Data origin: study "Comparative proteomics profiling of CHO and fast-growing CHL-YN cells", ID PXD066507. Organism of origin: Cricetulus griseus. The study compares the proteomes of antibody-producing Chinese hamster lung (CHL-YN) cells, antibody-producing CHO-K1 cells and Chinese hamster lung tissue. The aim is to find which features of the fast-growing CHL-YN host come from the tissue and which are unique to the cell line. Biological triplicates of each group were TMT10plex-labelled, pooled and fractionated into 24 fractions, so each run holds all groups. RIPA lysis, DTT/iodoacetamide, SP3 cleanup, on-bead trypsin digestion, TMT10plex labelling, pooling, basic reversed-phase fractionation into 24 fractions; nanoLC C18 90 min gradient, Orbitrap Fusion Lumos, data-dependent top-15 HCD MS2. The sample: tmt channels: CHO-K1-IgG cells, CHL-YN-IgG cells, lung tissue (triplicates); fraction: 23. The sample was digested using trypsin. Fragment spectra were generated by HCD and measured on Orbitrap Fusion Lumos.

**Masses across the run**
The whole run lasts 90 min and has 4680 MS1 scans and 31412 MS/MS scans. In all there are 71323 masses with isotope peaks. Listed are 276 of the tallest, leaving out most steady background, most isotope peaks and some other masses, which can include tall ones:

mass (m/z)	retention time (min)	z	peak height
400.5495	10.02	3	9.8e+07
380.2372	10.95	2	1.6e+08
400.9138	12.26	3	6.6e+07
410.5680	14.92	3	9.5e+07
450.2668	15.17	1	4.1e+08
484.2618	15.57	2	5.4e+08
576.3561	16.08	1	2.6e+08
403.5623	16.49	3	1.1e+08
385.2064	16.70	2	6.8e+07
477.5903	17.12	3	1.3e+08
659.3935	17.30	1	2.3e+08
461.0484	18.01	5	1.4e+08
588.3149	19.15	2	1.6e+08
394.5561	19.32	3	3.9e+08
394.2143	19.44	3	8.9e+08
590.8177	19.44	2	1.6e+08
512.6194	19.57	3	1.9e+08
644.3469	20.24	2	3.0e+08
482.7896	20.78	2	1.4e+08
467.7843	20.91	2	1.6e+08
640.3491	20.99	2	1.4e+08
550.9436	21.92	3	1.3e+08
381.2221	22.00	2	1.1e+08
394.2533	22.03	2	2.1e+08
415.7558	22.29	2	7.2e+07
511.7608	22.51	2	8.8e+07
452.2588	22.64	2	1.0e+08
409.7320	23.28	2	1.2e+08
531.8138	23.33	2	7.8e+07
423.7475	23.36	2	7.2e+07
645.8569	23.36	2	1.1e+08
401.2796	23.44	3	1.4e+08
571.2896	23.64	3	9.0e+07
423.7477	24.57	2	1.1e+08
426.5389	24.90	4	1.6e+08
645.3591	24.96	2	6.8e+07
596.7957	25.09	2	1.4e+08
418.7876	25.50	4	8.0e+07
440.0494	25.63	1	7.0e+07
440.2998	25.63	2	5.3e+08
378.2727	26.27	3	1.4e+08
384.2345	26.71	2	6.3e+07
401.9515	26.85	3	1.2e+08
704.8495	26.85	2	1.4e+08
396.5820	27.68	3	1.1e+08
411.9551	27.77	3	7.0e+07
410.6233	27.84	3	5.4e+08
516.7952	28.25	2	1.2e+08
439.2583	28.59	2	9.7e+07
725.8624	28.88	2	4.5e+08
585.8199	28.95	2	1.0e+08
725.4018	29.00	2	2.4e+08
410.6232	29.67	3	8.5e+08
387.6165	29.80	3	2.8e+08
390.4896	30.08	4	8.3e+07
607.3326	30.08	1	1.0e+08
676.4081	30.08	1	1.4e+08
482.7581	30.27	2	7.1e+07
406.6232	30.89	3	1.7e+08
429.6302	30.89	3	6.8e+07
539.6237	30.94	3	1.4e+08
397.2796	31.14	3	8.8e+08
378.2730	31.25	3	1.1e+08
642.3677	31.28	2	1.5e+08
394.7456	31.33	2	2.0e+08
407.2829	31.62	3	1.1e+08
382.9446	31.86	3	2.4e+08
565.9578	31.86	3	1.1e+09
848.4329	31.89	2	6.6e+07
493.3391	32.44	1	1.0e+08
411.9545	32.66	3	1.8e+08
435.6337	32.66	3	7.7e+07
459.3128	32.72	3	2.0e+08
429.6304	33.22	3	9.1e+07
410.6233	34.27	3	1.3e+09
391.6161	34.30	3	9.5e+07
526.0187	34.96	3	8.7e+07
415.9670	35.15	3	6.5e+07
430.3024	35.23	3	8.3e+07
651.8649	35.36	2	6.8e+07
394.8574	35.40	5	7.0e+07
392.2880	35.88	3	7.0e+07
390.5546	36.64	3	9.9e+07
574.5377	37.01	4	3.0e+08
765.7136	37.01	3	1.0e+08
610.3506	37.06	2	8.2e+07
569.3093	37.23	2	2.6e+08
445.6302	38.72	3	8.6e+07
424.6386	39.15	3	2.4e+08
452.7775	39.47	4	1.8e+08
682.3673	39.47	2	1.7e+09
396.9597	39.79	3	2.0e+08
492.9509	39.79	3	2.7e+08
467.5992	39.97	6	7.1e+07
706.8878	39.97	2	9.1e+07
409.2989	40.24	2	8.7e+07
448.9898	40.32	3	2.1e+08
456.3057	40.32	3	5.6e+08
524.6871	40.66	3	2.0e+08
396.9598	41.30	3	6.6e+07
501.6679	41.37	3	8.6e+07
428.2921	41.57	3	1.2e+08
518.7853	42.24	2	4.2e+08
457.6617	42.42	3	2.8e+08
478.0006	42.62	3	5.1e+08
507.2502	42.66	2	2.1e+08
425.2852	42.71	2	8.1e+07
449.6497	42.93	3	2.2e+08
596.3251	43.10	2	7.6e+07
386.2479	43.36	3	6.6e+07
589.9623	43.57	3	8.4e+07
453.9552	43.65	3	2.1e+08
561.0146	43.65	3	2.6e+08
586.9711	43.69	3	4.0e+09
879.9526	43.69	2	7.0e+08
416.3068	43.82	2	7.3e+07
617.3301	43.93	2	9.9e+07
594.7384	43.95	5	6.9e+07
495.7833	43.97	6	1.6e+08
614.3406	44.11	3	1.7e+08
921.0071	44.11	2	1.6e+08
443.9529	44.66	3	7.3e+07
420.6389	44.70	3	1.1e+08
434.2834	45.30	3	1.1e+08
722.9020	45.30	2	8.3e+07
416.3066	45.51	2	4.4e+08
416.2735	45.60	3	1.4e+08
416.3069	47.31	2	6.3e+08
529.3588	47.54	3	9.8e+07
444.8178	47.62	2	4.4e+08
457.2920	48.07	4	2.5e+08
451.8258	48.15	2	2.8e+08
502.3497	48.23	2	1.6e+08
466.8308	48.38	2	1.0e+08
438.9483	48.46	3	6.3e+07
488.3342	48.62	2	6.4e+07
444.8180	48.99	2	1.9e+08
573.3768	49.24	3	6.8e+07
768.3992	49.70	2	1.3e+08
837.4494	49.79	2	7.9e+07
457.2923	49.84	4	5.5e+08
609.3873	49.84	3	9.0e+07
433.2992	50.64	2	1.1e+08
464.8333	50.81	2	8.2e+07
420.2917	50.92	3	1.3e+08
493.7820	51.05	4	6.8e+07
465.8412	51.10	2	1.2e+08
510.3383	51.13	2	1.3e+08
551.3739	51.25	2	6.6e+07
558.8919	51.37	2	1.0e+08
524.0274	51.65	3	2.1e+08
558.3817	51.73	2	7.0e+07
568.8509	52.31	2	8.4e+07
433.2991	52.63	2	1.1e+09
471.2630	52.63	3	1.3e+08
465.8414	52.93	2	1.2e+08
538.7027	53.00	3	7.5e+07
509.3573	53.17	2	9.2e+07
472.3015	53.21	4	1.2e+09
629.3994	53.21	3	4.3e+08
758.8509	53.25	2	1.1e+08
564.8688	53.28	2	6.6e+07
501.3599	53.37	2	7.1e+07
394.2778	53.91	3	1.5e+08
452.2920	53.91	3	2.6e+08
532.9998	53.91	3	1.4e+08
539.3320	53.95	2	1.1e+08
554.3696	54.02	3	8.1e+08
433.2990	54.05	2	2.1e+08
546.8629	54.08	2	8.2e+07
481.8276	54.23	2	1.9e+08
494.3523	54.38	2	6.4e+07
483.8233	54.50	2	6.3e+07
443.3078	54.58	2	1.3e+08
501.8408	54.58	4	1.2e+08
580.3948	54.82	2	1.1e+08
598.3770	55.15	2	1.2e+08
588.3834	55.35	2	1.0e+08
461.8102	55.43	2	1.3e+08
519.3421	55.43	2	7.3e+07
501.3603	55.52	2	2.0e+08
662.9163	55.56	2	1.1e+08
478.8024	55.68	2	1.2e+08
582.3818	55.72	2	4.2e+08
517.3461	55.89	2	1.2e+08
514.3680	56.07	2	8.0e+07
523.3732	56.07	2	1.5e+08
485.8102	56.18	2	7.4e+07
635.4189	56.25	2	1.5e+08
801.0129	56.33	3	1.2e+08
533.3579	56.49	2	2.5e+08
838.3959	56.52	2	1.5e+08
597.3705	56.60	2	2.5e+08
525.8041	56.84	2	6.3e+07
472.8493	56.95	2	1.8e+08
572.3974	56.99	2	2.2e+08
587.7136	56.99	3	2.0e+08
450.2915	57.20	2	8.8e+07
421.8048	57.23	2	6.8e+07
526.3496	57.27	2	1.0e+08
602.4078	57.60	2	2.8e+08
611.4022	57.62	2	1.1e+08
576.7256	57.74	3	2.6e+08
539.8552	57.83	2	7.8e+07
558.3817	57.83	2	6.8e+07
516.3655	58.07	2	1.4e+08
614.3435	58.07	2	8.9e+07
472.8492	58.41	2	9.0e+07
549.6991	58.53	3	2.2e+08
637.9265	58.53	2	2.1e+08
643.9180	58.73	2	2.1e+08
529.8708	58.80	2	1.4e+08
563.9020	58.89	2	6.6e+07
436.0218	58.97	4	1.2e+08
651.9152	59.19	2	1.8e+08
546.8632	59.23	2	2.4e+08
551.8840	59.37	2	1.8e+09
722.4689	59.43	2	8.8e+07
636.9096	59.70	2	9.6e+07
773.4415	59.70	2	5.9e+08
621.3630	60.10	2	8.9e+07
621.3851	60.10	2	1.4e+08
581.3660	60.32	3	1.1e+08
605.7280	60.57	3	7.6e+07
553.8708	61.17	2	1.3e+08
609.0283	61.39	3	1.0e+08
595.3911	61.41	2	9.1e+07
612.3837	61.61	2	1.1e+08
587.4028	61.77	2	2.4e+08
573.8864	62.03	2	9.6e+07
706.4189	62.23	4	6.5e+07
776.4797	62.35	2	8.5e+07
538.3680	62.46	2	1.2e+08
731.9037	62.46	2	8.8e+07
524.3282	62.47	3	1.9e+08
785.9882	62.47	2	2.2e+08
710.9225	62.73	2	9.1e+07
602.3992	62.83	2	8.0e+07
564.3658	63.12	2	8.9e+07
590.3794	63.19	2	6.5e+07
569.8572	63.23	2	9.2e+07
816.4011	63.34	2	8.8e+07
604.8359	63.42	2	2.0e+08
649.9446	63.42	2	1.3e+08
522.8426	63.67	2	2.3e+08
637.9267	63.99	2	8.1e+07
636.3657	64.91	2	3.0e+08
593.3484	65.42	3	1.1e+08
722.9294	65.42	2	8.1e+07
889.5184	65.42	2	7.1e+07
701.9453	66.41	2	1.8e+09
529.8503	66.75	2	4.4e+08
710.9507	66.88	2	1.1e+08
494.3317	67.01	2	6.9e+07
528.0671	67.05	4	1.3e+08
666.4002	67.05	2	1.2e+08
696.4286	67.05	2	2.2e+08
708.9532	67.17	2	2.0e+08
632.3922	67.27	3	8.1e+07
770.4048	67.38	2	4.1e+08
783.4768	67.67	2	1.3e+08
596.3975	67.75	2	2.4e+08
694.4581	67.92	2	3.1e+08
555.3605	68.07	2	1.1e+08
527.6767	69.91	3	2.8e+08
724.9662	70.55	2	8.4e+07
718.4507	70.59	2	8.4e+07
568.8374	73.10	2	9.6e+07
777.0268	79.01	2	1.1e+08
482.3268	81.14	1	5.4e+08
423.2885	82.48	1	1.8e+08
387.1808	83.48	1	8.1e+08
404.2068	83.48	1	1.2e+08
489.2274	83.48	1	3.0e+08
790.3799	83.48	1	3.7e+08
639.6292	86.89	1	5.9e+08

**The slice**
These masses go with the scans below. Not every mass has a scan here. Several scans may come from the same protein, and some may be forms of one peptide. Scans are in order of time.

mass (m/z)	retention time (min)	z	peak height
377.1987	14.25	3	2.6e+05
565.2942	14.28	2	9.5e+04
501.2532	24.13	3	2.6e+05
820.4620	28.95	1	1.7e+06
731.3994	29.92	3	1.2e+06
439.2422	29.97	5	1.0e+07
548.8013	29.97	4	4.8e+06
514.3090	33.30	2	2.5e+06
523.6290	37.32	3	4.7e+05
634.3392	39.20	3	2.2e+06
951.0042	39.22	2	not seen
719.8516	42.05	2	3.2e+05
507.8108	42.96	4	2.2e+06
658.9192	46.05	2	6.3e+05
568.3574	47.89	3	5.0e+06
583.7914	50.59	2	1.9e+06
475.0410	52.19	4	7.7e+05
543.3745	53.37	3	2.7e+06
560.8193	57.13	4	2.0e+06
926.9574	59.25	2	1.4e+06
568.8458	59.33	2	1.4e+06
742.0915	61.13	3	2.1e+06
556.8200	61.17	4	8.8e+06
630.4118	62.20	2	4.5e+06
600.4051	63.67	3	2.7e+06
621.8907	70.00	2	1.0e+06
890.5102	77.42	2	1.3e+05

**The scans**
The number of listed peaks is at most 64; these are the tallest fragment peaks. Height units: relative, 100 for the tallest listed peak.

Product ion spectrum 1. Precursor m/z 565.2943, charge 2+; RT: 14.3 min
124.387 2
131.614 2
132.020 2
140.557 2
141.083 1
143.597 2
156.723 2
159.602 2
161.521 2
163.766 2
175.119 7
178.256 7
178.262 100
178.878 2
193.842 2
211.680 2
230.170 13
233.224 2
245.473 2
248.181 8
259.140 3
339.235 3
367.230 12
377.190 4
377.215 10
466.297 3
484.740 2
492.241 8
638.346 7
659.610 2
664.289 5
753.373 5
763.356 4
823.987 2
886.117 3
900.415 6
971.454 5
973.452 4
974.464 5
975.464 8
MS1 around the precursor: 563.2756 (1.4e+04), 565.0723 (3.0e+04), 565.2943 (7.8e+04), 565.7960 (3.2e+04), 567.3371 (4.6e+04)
Sequence: [TMT6plex]-HVGDDTTR, probability 98%
Protein: Telomerase-binding protein EST1A (Smg6, A0A9J7GDA4)
Annotated peaks: intact tag (230.170); b1 (367.230); y3 (377.215); y4 (492.241); y1 (175.119); b4 (638.346); b5 (753.373); y6 (664.289); b5(2+) (377.190); y7 (763.356); b2 (466.297); a1 (339.235); y2-NH3 (259.140)

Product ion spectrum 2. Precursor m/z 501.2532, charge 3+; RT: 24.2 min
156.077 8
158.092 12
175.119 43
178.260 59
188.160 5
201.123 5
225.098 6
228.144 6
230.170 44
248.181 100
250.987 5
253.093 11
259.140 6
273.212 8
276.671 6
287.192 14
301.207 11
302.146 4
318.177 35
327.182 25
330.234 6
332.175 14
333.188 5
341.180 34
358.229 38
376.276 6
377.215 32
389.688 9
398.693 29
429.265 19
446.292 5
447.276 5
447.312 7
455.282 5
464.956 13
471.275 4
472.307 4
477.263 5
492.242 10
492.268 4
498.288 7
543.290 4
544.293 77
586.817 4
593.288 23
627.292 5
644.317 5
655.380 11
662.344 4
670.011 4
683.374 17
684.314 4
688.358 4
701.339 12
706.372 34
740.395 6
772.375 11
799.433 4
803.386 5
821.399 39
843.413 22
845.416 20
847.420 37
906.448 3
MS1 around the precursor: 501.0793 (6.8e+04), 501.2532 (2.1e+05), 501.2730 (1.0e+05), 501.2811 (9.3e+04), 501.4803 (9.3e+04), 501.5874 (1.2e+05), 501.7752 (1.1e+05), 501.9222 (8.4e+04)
Sequence: [TMT6plex]-GAAN[Deamidated]HDLTDTTR, probability 99%
Protein: DISP complex protein LRCH3 isoform X8 (Lrch3, A0A8C2MAN6)
Annotated peaks: b4 (544.293); intact tag (230.170); y1 (175.119); y7 (821.399); b2 (358.229); b5(2+) (341.180); y6 (706.372); y3 (377.215); b6(2+) (398.693); y5 (593.288); b3 (429.265); b1 (287.192); b5-H2O(2+) (332.175); y1-NH3 (158.092); int N[Deamidated]H (253.093); y4 (492.242); b6-H2O(2+) (389.688); y2-NH3 (259.140); int N[Deamidated]H-CO (225.098); a2 (330.234); y7-H2O (803.386); y6-H2O (688.358)

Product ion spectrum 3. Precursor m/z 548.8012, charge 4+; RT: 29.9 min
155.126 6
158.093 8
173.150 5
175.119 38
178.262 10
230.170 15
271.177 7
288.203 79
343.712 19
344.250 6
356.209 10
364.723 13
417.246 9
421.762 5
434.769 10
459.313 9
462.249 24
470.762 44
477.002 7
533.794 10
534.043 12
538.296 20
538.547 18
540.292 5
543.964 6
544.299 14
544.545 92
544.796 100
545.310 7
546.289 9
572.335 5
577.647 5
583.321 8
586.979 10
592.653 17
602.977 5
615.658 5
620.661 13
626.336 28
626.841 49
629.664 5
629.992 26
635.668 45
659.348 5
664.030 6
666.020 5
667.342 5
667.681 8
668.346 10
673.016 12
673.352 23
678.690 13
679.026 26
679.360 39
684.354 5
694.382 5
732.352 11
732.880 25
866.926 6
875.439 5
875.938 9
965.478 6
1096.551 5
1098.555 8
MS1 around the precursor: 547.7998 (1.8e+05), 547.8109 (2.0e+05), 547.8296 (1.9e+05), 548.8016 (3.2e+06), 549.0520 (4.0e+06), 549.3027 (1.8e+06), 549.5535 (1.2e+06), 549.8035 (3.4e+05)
Sequence: [TMT6plex]-RGERPDYK[TMT6plex]GEEELR, probability 99%
Protein: Serine/arginine repetitive matrix 2 (Srrm2, A0A8C2M1J9)
Annotated peaks: precursor-NH3(4+) 13C (544.796); precursor-NH3(4+) (544.545); y2 (288.203); y8(2+) (626.841); b12(3+) (635.668); b6(2+) (470.762); y1 (175.119); y10(2+) (732.880); b6-NH3(2+) (462.249); b11(3+) (592.653); intact tag (230.170); precursor-H2O(4+) (544.299); b4(2+) (364.723); y6 (732.352); b4-NH3(2+) (356.209); y4 (546.289); y3 (417.246); y1-NH3 (158.093); y7(2+) (545.310); y2-NH3 (271.177); b3 (572.335); y9(2+) (684.354); y13(3+) (602.977)

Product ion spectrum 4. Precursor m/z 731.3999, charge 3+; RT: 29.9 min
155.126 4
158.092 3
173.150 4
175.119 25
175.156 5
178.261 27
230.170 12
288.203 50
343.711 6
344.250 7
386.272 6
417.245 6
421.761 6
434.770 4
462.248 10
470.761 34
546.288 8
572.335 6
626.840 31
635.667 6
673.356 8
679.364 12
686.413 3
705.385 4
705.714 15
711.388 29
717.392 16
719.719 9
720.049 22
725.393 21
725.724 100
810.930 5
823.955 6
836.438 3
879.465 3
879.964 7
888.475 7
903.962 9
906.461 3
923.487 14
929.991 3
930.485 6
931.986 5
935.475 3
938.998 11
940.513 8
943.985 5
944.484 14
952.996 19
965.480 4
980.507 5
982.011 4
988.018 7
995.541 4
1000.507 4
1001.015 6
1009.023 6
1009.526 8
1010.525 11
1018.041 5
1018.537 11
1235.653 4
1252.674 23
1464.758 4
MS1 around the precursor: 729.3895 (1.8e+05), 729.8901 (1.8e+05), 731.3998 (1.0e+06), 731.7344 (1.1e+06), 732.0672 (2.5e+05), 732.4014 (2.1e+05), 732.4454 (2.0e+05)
Same neutral mass as scan 3, in a different charge state and at about the same time. Shared peaks include that scan's b3, b6(2+), y1, y2, y3, y4 and y8(2+).
Sequence: [TMT6plex]-RGERPDYK[TMT6plex]GEEELR, probability 99%
Protein: Serine/arginine repetitive matrix 2 (Srrm2, A0A8C2M1J9)
Annotated peaks: precursor-NH3(3+) (725.724); y2 (288.203); b6(2+) (470.761); y8(2+) (626.840); y1 (175.119); y8 (1252.674); precursor-H2O(3+) (725.393); b12(2+) (952.996); b6-NH3 (923.487); b12-NH3(2+) (944.484); intact tag (230.170); b6-NH3(2+) (462.248); y13(2+) (903.962); b6 (940.513); y4 (546.288); b11(2+) (888.475); b11-NH3(2+) (879.964); y3 (417.245); b10(2+) (823.955); b3 (572.335); b1 (386.272); y11(2+) (810.930); b12-H2O(2+) (943.985); y8-NH3 (1235.653); y10 (1464.758); b11-H2O(2+) (879.465); y1-NH3 (158.092)

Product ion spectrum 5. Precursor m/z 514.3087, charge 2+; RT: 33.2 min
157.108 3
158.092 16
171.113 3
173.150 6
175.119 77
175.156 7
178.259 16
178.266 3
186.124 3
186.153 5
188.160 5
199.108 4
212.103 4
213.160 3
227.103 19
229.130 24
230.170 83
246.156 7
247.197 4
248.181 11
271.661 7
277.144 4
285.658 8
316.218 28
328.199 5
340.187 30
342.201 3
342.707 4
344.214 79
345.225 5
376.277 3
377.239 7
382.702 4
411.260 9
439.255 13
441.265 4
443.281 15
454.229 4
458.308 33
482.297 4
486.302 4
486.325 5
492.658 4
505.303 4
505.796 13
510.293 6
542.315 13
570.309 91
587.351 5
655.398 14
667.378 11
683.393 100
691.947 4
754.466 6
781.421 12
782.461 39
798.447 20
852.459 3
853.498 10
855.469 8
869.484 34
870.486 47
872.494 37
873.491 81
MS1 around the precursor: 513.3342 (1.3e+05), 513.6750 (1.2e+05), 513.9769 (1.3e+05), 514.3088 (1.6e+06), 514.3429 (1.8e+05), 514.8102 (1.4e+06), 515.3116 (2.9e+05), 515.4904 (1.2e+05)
Sequence: [TMT6plex]-NPEIVAR, probability 70%; or [TMT6plex]-NPELVAR, probability 25%
Leucine and isoleucine cannot be told apart here.
Protein: Large ribosomal subunit protein bL9m (Mrpl9, A0A8C2MID4)
Annotated peaks, assuming the first: b4 (683.393); b3 (570.309); intact tag (230.170); b1 (344.214); y1 (175.119); b5 (782.461); y4 (458.308); int PEI (340.187); a1 (316.218); y2-NH3 (229.130); int PE (227.103); y1-NH3 (158.092); a4 (655.398); int PEIV (439.255); a3 (542.315); precursor-NH3(2+) (505.796); y6-NH3 (667.378); b6 (853.498); y2 (246.156); a5 (754.466); int PEIVA (510.293); y3 (345.225); y3-NH3 (328.199); y5 (587.351); precursor-H2O(2+) (505.303); int PE-CO (199.108); b2 (441.265); y6(2+) (342.707); int IV (213.160); int EIV (342.201); int VA (171.113); y1-H2O (157.108)

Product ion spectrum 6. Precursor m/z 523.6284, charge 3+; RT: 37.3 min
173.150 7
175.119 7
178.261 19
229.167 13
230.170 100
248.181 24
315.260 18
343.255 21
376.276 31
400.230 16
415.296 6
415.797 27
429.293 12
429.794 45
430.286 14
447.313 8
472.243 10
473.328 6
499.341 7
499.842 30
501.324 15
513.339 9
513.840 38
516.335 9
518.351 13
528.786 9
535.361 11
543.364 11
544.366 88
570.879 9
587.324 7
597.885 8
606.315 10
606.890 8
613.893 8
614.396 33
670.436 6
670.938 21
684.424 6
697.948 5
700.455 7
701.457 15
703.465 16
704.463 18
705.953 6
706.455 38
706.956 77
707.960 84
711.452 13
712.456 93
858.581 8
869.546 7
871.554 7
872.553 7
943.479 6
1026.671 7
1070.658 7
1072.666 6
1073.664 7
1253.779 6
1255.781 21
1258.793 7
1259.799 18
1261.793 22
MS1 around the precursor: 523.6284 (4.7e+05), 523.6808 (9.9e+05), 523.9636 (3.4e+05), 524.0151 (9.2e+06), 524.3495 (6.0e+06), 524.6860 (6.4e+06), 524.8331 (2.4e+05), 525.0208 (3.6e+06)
Sequence: [TMT6plex]-REGGGEAGLLPGAR, probability 45%
Protein: Induced myeloid leukemia cell differentiation protein Mcl-1 homolog (Mcl1, A0A8C2MG79), if the peptide is right
Annotated peaks: intact tag (230.170); y4 (400.230); b8(2+) (472.243); b9(2+) (528.786); y1 (175.119); b8 (943.479)
Likely co-fragmented peptide: [TMT6plex]-LSAK[TMT6plex]PAPAK[TMT6plex] [z=3] - y1 (376.276); b2 (430.286); y2 (447.313); b3 (501.324); y3 (544.366); y5 (712.456); b4 (858.581); b6 (1026.671)

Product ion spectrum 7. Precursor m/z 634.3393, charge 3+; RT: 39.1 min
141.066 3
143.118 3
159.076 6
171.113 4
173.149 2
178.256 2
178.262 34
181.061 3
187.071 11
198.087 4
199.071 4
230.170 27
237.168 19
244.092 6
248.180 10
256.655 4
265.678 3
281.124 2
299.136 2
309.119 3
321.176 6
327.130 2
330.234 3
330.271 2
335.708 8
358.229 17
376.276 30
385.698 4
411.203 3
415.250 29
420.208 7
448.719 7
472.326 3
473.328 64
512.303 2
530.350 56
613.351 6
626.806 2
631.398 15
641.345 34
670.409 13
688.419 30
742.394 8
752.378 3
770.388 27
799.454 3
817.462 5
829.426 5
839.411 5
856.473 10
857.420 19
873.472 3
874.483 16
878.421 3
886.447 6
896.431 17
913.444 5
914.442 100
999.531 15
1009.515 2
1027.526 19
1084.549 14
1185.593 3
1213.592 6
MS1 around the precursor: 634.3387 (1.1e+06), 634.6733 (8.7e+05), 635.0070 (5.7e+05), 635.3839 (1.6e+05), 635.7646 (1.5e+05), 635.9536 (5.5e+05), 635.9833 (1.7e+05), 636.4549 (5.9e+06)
Sequence: [TMT6plex]-QGPEESGLGEGTGPK[TMT6plex], probability 99%
Protein: Unconventional myosin-XVIIIa (Myo18a, A0A9J7H4R5)
Annotated peaks: b7 (914.442); y2 (473.328); y3 (530.350); b4 (641.345); y1 (376.276); y5 (688.419); b2 (415.250); b5 (770.388); intact tag (230.170); b8 (1027.526); b6 (857.420); y2(2+) (237.168); b7-H2O (896.431); b1 (358.229); y7 (874.483); y4 (631.398); a8 (999.531); b9 (1084.549); y5-H2O (670.409); int GE (187.071); y7-H2O (856.473); a5 (742.394); y5-H2O(2+) (335.708); a7 (886.447); int GT (159.076); int GEG (244.092); b10 (1213.592); a4 (613.351); b6-H2O (839.411); y6 (817.462); a6 (829.426); int GL (171.113); a1 (330.234); b5-H2O (752.378); a10 (1185.593); int GL-CO (143.118); int GT-H2O (141.066); y6-H2O (799.454); y3(2+) (265.678); b3 (512.303); b8-H2O (1009.515)

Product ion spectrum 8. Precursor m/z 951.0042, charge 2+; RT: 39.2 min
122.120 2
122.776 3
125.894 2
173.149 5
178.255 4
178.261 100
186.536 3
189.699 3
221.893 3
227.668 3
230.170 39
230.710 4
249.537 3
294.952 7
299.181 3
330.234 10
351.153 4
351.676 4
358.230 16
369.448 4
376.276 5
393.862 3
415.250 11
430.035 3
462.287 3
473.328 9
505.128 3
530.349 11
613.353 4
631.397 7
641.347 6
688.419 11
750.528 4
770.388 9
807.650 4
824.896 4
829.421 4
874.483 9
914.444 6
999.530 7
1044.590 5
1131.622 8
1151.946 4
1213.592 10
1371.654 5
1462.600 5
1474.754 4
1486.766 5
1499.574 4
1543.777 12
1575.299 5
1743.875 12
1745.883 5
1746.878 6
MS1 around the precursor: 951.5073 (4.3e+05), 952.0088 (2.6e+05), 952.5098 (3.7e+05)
The same neutral mass as scan 7, at another charge and at about the same time. The peaks in common include scan 7's b7, b10, y1, y2, y3, y4, y5 and y7.
Sequence: [TMT6plex]-QGPEESGLGEGTGPK[TMT6plex], probability 99%
Protein: Unconventional myosin-XVIIIa (Myo18a, A0A9J7H4R5)
Annotated peaks: intact tag (230.170); b1 (358.230); y14 (1543.777); b2 (415.250); y3 (530.349); y5 (688.419); a1 (330.234); b10 (1213.592); y2 (473.328); b5 (770.388); y7 (874.483); y10 (1131.622); y4 (631.397); b4 (641.347); b7 (914.444); y13 (1486.766); b12 (1371.654); y9 (1044.590); y1 (376.276); a4 (613.353)

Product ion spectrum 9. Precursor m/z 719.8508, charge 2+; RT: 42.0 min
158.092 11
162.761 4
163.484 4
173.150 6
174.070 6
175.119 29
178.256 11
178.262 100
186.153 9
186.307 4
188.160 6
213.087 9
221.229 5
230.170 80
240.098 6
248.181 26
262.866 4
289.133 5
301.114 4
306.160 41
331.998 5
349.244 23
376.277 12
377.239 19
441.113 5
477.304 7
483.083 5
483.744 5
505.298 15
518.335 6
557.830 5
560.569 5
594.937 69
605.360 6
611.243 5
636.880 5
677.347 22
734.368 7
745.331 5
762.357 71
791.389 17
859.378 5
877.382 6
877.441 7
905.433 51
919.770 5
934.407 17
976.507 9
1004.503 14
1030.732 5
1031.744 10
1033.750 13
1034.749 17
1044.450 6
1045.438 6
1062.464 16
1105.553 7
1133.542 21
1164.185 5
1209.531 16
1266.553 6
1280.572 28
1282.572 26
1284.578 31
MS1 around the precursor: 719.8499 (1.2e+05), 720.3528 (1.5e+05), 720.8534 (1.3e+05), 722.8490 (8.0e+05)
Sequence: [TMT6plex]-FQGDGGNVEMR, probability 99%
Protein: Tip-associated protein (A0A8C2QH22)
Annotated peaks: intact tag (230.170); y7 (762.357); b7 (905.433); y2 (306.160); y1 (175.119); a1 (349.244); b4 (677.347); b9 (1133.542); b1 (377.239); y9 (934.407); b6 (791.389); y10 (1062.464); b2 (505.298); b8 (1004.503); y1-NH3 (158.092); a8 (976.507); a9 (1105.553); b5 (734.368); a7 (877.441); a2 (477.304); y10-NH3 (1045.438); y10-H2O (1044.450); y8 (877.382); y2-NH3 (289.133); y7-NH3 (745.331); y8-H2O (859.378); int QGD (301.114)

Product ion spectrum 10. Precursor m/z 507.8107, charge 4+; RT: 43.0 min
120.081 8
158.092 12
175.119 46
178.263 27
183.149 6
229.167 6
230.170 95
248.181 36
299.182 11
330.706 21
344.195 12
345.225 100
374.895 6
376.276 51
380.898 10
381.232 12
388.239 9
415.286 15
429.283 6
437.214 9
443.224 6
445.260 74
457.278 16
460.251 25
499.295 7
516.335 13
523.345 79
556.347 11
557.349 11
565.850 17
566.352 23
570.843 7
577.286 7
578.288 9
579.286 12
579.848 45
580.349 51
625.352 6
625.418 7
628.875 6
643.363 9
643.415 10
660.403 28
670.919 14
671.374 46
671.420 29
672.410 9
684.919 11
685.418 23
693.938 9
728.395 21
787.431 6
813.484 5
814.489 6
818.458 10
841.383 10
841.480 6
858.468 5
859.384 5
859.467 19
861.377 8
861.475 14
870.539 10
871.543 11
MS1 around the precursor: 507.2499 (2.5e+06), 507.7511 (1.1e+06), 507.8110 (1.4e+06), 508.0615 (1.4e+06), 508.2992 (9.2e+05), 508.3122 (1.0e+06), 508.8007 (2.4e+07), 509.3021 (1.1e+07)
Sequence: [TMT6plex]-GTGPTTGK[TMT6plex]PLHFK[TMT6plex], probability 99%
Protein: Peptidyl-prolyl cis-trans isomerase D (LOC100752921, A0A3L7IHP4)
Annotated peaks: intact tag (230.170); y2 (523.345); b3 (445.260); b8(2+) 13C (580.349); y1 (376.276); b8(2+) (579.848); y3 (660.403); y3(2+) (330.706); int TGK[TMT6plex] (516.335); b10(2+) (684.919); y5 13C (871.543); y5 (870.539); b5 (643.363); b2 (388.239); immonium F (120.081); b8-H2O(2+) (570.843); b5-H2O (625.352)

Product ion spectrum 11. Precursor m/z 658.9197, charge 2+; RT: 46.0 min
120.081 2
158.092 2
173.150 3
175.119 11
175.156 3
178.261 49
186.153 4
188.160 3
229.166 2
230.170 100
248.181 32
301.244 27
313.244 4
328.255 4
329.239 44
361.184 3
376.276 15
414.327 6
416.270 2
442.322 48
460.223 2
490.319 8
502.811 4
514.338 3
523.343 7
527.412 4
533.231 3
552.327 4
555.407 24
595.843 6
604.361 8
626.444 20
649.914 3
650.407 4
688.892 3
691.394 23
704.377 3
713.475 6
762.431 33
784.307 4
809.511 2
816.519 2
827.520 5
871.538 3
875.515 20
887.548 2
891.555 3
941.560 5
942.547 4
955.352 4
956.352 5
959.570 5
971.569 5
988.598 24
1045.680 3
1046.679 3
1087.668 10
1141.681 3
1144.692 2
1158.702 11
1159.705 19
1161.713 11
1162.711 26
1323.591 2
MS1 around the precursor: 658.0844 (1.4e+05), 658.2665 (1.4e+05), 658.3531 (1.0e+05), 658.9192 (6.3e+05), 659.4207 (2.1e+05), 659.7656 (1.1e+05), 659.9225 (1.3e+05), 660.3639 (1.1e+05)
Sequence: [TMT6plex]-VLIASNNK[TMT6plex], probability 99%
Protein: DISP complex protein LRCH3 isoform X8 (Lrch3, A0A8C2MAN6)
Annotated peaks: intact tag (230.170); b2 (442.322); b1 (329.239); y5 (762.431); a1 (301.244); b3 (555.407); y7 (988.598); y4 (691.394); y6 (875.515); b4 (626.444); y1 (376.276); y2 (490.319); y3 (604.361); b5 (713.475); a2 (414.327); b7 (941.560); b6 (827.520); y7-NH3 (971.569); precursor-NH3(2+) (650.407); a3 (527.412); precursor-H2O(2+) (649.914); b6-H2O (809.511)

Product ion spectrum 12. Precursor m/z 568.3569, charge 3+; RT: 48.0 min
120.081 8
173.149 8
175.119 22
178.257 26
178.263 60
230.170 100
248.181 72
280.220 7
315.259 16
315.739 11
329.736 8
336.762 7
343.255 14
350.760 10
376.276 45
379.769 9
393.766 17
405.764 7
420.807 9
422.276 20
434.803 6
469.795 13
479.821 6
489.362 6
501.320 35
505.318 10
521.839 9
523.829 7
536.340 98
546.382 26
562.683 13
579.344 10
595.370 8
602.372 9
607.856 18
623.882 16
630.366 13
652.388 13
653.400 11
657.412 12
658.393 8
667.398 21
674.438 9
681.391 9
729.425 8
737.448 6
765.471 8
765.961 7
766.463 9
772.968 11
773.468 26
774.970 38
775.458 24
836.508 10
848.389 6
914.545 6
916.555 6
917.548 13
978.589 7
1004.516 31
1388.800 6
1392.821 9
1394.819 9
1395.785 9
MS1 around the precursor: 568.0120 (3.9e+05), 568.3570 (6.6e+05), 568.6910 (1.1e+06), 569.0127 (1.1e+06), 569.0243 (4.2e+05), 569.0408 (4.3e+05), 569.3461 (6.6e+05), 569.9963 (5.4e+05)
Sequence: [TMT6plex]-K[TMT6plex]AQGWQGLK[TMT6plex], probability 99%
Protein: Peptidyl-prolyl cis-trans isomerase D (LOC100752921, A0A3L7IHP4)
Annotated peaks: intact tag (230.170); y1 (376.276); y3 (546.382); b4(2+) (422.276); b7(2+) (607.856); b3(2+) (393.766); y6 (917.548); precursor-NH3(3+) (562.683); y4-NH3 (657.412); b6(2+) (579.344); y4 (674.438); b2(2+) (329.736); y2 (489.362)

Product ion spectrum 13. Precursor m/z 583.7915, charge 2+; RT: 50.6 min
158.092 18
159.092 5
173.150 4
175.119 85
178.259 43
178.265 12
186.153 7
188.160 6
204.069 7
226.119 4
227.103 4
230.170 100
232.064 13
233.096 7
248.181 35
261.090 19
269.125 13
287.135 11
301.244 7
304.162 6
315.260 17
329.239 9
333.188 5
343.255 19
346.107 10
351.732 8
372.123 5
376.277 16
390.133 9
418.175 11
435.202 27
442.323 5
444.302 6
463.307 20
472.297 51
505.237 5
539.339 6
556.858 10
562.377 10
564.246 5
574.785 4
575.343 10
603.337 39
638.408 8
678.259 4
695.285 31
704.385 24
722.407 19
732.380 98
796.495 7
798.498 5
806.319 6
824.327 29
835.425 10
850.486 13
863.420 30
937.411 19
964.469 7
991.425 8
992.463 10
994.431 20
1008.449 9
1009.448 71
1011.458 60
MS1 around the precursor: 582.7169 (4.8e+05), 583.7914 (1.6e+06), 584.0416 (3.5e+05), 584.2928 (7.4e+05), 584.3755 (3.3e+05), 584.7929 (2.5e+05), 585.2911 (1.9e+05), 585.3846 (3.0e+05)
Sequence: [TMT6plex]-LEMEMER, probability 99%
Protein: Unconventional myosin-XVIIIa (Myo18a, A0A9J7H4R5)
Annotated peaks: intact tag (230.170); b4 (732.380); y1 (175.119); b2 (472.297); b3 (603.337); y5 (695.285); b5 (863.420); y6 (824.327); y3 (435.202); a4 (704.385); int EM (261.090); b1 (343.255); y1-NH3 (158.092); a1 (315.260); y2-NH3 (287.135); y3-NH3 (418.175); a5 (835.425); b6 (992.463); a3 (575.343); int EME (390.133); int EM-CO (233.096); a6 (964.469); a2 (444.302); y2 (304.162); y6-H2O (806.319); y4 (564.246); int EME-H2O (372.123); precursor-H2O(2+) (574.785); y5-NH3 (678.259)

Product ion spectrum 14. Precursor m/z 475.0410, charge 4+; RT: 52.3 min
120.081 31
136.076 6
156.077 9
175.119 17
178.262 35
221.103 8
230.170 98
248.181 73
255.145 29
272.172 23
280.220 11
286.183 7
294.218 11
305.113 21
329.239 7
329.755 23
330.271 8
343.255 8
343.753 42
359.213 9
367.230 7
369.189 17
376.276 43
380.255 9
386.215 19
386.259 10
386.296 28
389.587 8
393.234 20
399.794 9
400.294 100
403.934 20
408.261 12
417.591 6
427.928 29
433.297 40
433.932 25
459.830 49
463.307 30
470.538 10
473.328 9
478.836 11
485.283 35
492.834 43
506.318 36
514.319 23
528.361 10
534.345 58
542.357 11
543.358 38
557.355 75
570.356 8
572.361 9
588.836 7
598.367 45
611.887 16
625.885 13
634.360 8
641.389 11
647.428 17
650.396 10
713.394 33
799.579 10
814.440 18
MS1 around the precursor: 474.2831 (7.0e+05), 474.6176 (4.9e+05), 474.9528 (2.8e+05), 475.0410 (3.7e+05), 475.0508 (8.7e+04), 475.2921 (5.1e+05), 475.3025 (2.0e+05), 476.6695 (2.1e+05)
Sequence: [TMT6plex]-K[TMT6plex]VLFHTDLVNPR, probability 99%
Protein: Nidogen-2 (A0A8C2LIK1)
Annotated peaks: b3(2+) (400.294); intact tag (230.170); y5 (598.367); b2(2+) (343.753); y4 (485.283); y6 (713.394); immonium F (120.081); y2-NH3 (255.145); b7(3+) (433.932); y2 (272.172); y3 (386.215); y7 (814.440); y3-NH3 (369.189); y1 (175.119); b5(2+) (542.357); b7-H2O(2+) (641.389); b1(2+) (294.218); b3 (799.579); b7(2+) (650.396); precursor-H2O(4+) (470.538)

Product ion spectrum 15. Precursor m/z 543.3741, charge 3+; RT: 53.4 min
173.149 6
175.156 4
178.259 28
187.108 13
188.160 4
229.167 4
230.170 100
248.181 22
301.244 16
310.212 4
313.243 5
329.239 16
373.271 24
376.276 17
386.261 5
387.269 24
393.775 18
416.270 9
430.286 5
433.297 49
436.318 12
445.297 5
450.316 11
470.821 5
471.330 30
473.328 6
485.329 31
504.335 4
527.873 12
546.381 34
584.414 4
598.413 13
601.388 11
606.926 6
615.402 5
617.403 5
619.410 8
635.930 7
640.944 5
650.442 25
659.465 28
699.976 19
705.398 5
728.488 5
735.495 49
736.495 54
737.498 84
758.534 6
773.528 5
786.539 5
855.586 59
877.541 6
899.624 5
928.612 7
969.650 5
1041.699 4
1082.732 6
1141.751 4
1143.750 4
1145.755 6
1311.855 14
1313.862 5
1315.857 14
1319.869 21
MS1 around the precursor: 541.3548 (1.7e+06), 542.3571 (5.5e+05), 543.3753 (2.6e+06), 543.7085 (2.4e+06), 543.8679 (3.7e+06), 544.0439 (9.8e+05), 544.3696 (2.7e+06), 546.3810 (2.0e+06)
Sequence: [TMT6plex]-VSK[TMT6plex]PVLLGK[TMT6plex], probability 99%
Protein: Ubiquitin carboxyl-terminal hydrolase (Usp45, A0A8C2LXJ3)
Annotated peaks: intact tag (230.170); y6 (855.586); y2 (433.297); y3 (546.381); b5(2+) (485.329); y4 (659.465); y8(2+) (650.442); b3(2+) (387.269); y1 (376.276); b1 (329.239); a1 (301.244); b7(2+) (598.413); b2 (416.270); b6 (1082.732); y7(2+) (606.926); y5 (758.534); b3 (773.528); b5 (969.650); int PVL (310.212)

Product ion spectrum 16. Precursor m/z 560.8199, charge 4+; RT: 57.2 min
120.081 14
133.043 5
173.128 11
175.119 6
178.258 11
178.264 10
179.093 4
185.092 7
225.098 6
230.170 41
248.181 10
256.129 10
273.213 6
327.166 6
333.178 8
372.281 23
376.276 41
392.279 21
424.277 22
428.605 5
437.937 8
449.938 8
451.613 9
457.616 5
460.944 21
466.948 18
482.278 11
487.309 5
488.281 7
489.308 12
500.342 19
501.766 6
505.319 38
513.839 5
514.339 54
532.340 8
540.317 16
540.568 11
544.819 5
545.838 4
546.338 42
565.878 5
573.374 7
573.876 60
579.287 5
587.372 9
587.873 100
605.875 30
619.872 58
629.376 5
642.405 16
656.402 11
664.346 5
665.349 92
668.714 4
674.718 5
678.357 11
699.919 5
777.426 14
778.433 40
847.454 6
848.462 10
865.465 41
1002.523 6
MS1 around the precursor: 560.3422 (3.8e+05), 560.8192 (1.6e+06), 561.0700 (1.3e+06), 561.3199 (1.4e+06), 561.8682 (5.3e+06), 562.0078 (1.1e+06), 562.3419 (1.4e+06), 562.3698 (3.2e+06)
Sequence: [TMT6plex]-M[Oxidation]IK[TMT6plex]PFFHSLC[Carbamidomethyl]EK[TMT6plex], probability 99%
Protein: Thioredoxin (Txn, A0A8C2LND3)
Annotated peaks: y3 (665.349); b6(2+) (619.872); b5(2+) (546.338); y1 (376.276); y5 (865.465); intact tag (230.170); y4 (778.433); y2 (505.319); b3(2+) (424.277); immonium F (120.081); y3(2+) (333.178); b8(3+) (488.281); y5-H2O (847.454); y6(2+) (501.766); y6 (1002.523); y2-H2O (487.309); immonium C(cam) (133.043); precursor-CH4SO(4+) (544.819)

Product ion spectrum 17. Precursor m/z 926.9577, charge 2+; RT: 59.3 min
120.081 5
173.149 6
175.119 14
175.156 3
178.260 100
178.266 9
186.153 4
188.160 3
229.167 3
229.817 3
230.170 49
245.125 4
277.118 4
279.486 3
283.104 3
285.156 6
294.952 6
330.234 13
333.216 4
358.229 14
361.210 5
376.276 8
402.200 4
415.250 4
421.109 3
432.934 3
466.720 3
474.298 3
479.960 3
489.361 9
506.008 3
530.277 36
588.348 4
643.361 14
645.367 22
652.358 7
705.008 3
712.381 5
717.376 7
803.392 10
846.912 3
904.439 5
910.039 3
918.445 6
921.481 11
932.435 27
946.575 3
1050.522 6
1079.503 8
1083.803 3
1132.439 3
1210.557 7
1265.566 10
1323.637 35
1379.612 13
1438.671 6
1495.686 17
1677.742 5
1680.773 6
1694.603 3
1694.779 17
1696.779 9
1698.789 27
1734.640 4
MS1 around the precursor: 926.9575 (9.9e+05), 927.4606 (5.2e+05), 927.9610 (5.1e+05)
Sequence: [TMT6plex]-QGDLC[Carbamidomethyl]EFEGNLVSR, probability 99%
Protein: Mannosyltransferase (Alg12, A0A9J7GRB8)
Annotated peaks: intact tag (230.170); b3 (530.277); y11 (1323.637); b6 (932.435); y6 (645.367); y13 (1495.686); b1 (358.229); y1 (175.119); b4 (643.361); b10 (1379.612); a1 (330.234); y8 (921.481); b5 (803.392); b9 (1265.566); b7 (1079.503); y10 (1210.557); precursor-NH3(2+) (918.445); y12 (1438.671); y9 (1050.522); int GNL (285.156); immonium F (120.081); a6 (904.439); int EF (277.118); b2 (415.250); y2-NH3 (245.125); y5 (588.348)

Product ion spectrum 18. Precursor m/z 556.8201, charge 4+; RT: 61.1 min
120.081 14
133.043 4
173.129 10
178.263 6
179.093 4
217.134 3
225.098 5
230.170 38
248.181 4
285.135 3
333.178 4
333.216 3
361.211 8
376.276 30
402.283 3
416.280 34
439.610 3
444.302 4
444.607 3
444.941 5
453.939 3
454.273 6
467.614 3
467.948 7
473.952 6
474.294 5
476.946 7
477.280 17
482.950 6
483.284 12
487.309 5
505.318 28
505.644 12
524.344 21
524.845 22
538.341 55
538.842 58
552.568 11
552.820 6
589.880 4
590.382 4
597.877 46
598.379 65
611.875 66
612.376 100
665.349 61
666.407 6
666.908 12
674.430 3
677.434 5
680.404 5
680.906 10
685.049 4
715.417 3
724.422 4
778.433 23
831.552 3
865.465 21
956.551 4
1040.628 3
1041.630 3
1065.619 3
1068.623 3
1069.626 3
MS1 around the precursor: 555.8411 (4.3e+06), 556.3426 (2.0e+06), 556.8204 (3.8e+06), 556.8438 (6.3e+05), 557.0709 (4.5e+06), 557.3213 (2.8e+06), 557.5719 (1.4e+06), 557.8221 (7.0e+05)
Relative to scan 16, the neutral mass is about 16.00 Da lighter. Shared peaks include that scan's y1, y2, y3, y3(2+), y4 and y5. Shifted by that mass, divided by the ion's charge: that scan's b3(2+) to 416.280, b5(2+) to 538.341, b6(2+) to 611.875, b8(3+) to 482.950.
Sequence: [TMT6plex]-MIK[TMT6plex]PFFHSLC[Carbamidomethyl]EK[TMT6plex], probability 99%
Protein: Thioredoxin (Txn, A0A8C2LND3)
Annotated peaks: b6(2+) 13C (612.376); b6(2+) (611.875); y3 (665.349); b5(2+) 13C (538.842); b5(2+) (538.341); intact tag (230.170); b3(2+) (416.280); y1 (376.276); y2 (505.318); y4 (778.433); y5 (865.465); immonium F (120.081); precursor-NH3(4+) (552.568); b1 (361.211); b8(3+) (482.950); precursor-NH3(4+) 13C (552.820); b2 (474.294); b7(2+) (680.404); y2-H2O (487.309); int HS (225.098); y3(2+) (333.178); immonium C(cam) (133.043); b3 (831.552); a1 (333.216); b7(3+) (453.939); int FH (285.135)

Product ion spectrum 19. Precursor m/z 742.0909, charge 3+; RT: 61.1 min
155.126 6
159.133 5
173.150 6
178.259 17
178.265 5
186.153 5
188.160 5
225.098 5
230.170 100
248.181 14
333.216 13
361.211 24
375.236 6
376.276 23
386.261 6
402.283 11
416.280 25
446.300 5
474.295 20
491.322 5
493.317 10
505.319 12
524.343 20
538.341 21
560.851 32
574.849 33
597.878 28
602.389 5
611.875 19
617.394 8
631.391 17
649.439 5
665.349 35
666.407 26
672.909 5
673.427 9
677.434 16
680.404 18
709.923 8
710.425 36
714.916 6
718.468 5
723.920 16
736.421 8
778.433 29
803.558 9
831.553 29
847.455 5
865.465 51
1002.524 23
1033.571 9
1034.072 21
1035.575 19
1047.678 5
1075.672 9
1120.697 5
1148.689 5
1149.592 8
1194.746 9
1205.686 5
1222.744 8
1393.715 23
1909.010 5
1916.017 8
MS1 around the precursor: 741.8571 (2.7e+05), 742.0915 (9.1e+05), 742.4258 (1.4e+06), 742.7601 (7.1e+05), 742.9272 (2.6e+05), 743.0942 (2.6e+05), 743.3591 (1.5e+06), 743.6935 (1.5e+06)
The same neutral mass as scan 18, at another charge and at about the same time. Recurring here: scan 18's b5(2+), b6(2+), b7(2+), y1, y2, y3, y4 and y5.
Sequence: [TMT6plex]-MIK[TMT6plex]PFFHSLC[Carbamidomethyl]EK[TMT6plex], probability 99%
Protein: Thioredoxin (Txn, A0A8C2LND3)
Annotated peaks: intact tag (230.170); y5 (865.465); y3 (665.349); y4 (778.433); b3 (831.553); b3(2+) (416.280); b1 (361.211); y1 (376.276); y6 (1002.524); y9 (1393.715); b5(2+) (538.341); b2 (474.295); b6(2+) (611.875); b7(2+) (680.404); b8(2+) (723.920); a1 (333.216); y2 (505.319); a6 (1194.746); b5 (1075.672); a3 (803.558); precursor-NH3(3+) (736.421); b6 (1222.744); y7 (1149.592); b8-H2O(2+) (714.916); a2 (446.300); a5 (1047.678); int K[TMT6plex]PF (602.389); y5-H2O (847.455); int HS (225.098)

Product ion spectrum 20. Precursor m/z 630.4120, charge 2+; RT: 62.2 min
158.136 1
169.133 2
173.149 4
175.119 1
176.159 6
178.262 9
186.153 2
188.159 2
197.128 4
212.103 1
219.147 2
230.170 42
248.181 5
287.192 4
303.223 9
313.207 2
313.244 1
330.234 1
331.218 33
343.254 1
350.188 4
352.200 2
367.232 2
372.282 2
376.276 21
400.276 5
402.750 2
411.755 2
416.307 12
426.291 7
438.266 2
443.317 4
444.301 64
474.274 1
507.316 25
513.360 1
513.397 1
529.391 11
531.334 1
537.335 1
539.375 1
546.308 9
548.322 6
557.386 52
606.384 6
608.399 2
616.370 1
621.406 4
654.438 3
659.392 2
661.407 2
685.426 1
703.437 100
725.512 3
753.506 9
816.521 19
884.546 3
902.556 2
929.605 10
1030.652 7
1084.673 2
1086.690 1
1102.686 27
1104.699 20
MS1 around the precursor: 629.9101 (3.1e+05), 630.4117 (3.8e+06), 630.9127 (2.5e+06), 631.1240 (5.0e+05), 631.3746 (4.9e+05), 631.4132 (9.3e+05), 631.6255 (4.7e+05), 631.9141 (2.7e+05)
Sequence: [TMT6plex]-TLLPVMK[TMT6plex], probability 99%
Protein: Complement C5 isoform X3 (LOC100753880, A0A9J7JMR1)
Annotated peaks: y4 (703.437); b2 (444.301); b3 (557.386); intact tag (230.170); b1 (331.218); y2 (507.316); y1 (376.276); y5 (816.521); a2 (416.307); a3 (529.391); y6 (929.605); a1 (303.223); b5 (753.506); b2-H2O (426.291); y3 (606.384); precursor-H2O(2+) (621.406); int PV (197.128); b6 (884.546); b4 (654.438); a5 (725.512); int PV-CO (169.133); y4-H2O (685.426); b3-H2O (539.375)

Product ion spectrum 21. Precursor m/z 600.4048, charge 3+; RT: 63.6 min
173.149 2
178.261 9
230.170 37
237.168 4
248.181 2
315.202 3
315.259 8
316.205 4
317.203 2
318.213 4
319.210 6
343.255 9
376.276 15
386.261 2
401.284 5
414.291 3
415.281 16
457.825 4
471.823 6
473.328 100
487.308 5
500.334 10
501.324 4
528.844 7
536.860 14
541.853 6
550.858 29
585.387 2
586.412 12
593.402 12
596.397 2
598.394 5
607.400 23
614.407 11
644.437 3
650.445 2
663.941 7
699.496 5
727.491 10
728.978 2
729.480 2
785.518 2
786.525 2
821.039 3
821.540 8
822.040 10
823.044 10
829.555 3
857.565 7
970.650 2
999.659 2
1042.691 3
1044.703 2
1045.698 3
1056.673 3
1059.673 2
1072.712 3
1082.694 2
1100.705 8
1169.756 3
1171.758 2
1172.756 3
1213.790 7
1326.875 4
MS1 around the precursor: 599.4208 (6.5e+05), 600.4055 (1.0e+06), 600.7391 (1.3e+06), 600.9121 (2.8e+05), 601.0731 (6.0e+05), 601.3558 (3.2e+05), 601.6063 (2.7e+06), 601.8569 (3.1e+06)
Sequence: [TMT6plex]-IK[TMT6plex]ELGTLIPK[TMT6plex], probability 99%
Protein: Transcription factor E3 isoform X1 (Tfe3, A0A9J7JT36)
Annotated peaks: y2 (473.328); intact tag (230.170); b6(2+) (550.858); b7(2+) (607.400); b3(2+) (415.281); y1 (376.276); y3 (586.412); b5(2+) (500.334); b1 (343.255); a1 (315.259); b6 (1100.705); b8(2+) (663.941); b7 (1213.790); y6 (857.565); b4(2+) (471.823); b6-H2O(2+) (541.853); int K[TMT6plex]E (487.308); b7-H2O(2+) (598.394); y4 (699.496); y2(2+) (237.168); b8 (1326.875); a6 (1072.712); b3 (829.555); b6-H2O (1082.694); y7 (970.650); b5 (999.659); y9(2+) 13C (729.480); y9(2+) (728.978)

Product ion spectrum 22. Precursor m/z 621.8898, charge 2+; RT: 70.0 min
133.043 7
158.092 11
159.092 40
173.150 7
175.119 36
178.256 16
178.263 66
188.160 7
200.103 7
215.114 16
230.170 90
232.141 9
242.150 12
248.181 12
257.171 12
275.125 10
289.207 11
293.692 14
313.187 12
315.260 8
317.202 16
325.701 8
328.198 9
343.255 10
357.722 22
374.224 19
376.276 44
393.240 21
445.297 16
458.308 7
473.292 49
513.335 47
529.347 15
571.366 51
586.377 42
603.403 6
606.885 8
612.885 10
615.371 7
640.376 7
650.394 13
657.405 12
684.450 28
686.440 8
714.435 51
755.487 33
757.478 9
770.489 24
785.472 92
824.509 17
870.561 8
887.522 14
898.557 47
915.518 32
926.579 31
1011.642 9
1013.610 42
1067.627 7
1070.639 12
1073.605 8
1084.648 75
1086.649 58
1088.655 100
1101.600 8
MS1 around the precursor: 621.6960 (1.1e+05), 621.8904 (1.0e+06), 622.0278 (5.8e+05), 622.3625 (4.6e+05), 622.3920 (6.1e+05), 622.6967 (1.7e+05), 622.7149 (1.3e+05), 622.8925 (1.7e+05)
Sequence: [TMT6plex]-SGVLQALLGR, probability 99%
Protein: Mitochondrial Rho GTPase (Rhot1, A0A9J7H2L4)
Annotated peaks: b6 (785.472); intact tag (230.170); b5 (714.435); b3 (473.292); b7 (898.557); b4 (586.377); y1 (175.119); y9 (926.579); y7 (770.489); b2 (374.224); a3 (445.297); y2-NH3 (215.114); b1 (317.202); y5 (529.347); y6 (657.405); int LQA (313.187); y1-NH3 (158.092); a1 (289.207); precursor-H2O(2+) (612.885); a6 (757.478); b8 (1011.642); y2 (232.141); y3-NH3 (328.198); a7 (870.561); a5 (686.440); y4 (458.308); y6-NH3 (640.376)

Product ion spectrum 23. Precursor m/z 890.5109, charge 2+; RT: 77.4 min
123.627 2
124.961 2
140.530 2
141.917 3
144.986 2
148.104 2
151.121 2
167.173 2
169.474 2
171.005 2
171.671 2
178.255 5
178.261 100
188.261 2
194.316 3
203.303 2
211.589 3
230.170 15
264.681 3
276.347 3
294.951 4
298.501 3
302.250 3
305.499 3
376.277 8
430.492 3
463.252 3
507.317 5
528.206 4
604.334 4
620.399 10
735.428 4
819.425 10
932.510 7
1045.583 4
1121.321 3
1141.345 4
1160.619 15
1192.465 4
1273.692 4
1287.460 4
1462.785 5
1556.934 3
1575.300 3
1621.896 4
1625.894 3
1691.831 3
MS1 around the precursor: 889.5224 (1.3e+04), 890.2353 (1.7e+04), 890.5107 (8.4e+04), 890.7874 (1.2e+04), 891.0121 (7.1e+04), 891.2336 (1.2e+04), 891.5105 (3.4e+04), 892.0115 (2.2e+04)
Sequence: [TMT6plex]-TC[Carbamidomethyl]LSQLLDIMK[TMT6plex], probability 99%
Protein: Cyclin-H (Ccnh, G3HPP8)
Annotated peaks: b8 (1160.619); intact tag (230.170); y3 (620.399); b5 (819.425); y1 (376.277); b6 (932.510); y2 (507.317); b9 (1273.692); y4 (735.428); b3 (604.334); a2 (463.252)

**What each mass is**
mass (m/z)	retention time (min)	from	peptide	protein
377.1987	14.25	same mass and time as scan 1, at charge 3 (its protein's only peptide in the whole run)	[TMT6plex]-HVGDDTTR	Smg6 (rests on one peptide)
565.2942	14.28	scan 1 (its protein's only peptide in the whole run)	[TMT6plex]-HVGDDTTR	Smg6 (rests on one peptide)
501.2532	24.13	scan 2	[TMT6plex]-GAAN[Deamidated]HDLTDTTR	Lrch3
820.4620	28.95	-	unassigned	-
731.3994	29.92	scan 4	[TMT6plex]-RGERPDYK[TMT6plex]GEEELR	Srrm2
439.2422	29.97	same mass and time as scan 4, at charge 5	[TMT6plex]-RGERPDYK[TMT6plex]GEEELR	Srrm2
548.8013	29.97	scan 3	[TMT6plex]-RGERPDYK[TMT6plex]GEEELR	Srrm2
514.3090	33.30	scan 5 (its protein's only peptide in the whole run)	[TMT6plex]-NPEIVAR (I or L uncertain)	Mrpl9 (rests on one peptide)
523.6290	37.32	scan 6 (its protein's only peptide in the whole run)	[TMT6plex]-REGGGEAGLLPGAR (only a guess)	Mcl1, if the peptide is right (rests on one peptide)
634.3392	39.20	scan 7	[TMT6plex]-QGPEESGLGEGTGPK[TMT6plex]	Myo18a
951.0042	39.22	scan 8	[TMT6plex]-QGPEESGLGEGTGPK[TMT6plex]	Myo18a
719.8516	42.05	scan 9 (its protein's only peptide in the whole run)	[TMT6plex]-FQGDGGNVEMR	Tip-associated protein (A0A8C2QH22) (rests on one peptide)
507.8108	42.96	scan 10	[TMT6plex]-GTGPTTGK[TMT6plex]PLHFK[TMT6plex]	Peptidyl-prolyl cis-trans isomerase D (A0A3L7IHP4)
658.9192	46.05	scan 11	[TMT6plex]-VLIASNNK[TMT6plex]	Lrch3
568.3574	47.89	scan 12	[TMT6plex]-K[TMT6plex]AQGWQGLK[TMT6plex]	Peptidyl-prolyl cis-trans isomerase D (A0A3L7IHP4)
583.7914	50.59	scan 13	[TMT6plex]-LEMEMER	Myo18a
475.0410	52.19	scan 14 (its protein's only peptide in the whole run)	[TMT6plex]-K[TMT6plex]VLFHTDLVNPR	Nidogen-2 (A0A8C2LIK1) (rests on one peptide)
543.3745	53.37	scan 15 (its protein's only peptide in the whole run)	[TMT6plex]-VSK[TMT6plex]PVLLGK[TMT6plex]	Usp45 (rests on one peptide)
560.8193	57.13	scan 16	[TMT6plex]-M[Oxidation]IK[TMT6plex]PFFHSLC[Carbamidomethyl]EK[TMT6plex]	Txn
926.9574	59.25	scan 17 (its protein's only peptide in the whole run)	[TMT6plex]-QGDLC[Carbamidomethyl]EFEGNLVSR	Alg12 (rests on one peptide)
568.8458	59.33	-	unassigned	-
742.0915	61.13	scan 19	[TMT6plex]-MIK[TMT6plex]PFFHSLC[Carbamidomethyl]EK[TMT6plex]	Txn
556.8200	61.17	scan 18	[TMT6plex]-MIK[TMT6plex]PFFHSLC[Carbamidomethyl]EK[TMT6plex]	Txn
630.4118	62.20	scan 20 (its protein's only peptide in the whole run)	[TMT6plex]-TLLPVMK[TMT6plex]	Complement C5 isoform X3 (A0A9J7JMR1) (rests on one peptide)
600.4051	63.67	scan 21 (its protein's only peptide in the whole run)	[TMT6plex]-IK[TMT6plex]ELGTLIPK[TMT6plex]	Tfe3 (rests on one peptide)
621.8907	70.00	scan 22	[TMT6plex]-SGVLQALLGR	Rhot1
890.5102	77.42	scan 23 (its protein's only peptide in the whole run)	[TMT6plex]-TC[Carbamidomethyl]LSQLLDIMK[TMT6plex]	Ccnh (rests on one peptide)

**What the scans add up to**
- Scans 2 and 11: 2 peptides of DISP complex protein LRCH3 isoform X8 (Lrch3, A0A8C2MAN6). These scans cover residues 75-86 and 154-161 of its 795 residues.
- Scans 7, 8 and 13: 2 peptides of Unconventional myosin-XVIIIa (Myo18a, A0A9J7H4R5). These scans cover residues 779-793 and 1623-1629 of its 2488 residues.
- Scans 10 and 12: 2 peptides of Peptidyl-prolyl cis-trans isomerase D (LOC100752921, A0A3L7IHP4). These scans cover residues 57-69 and 313-321 of its 370 residues.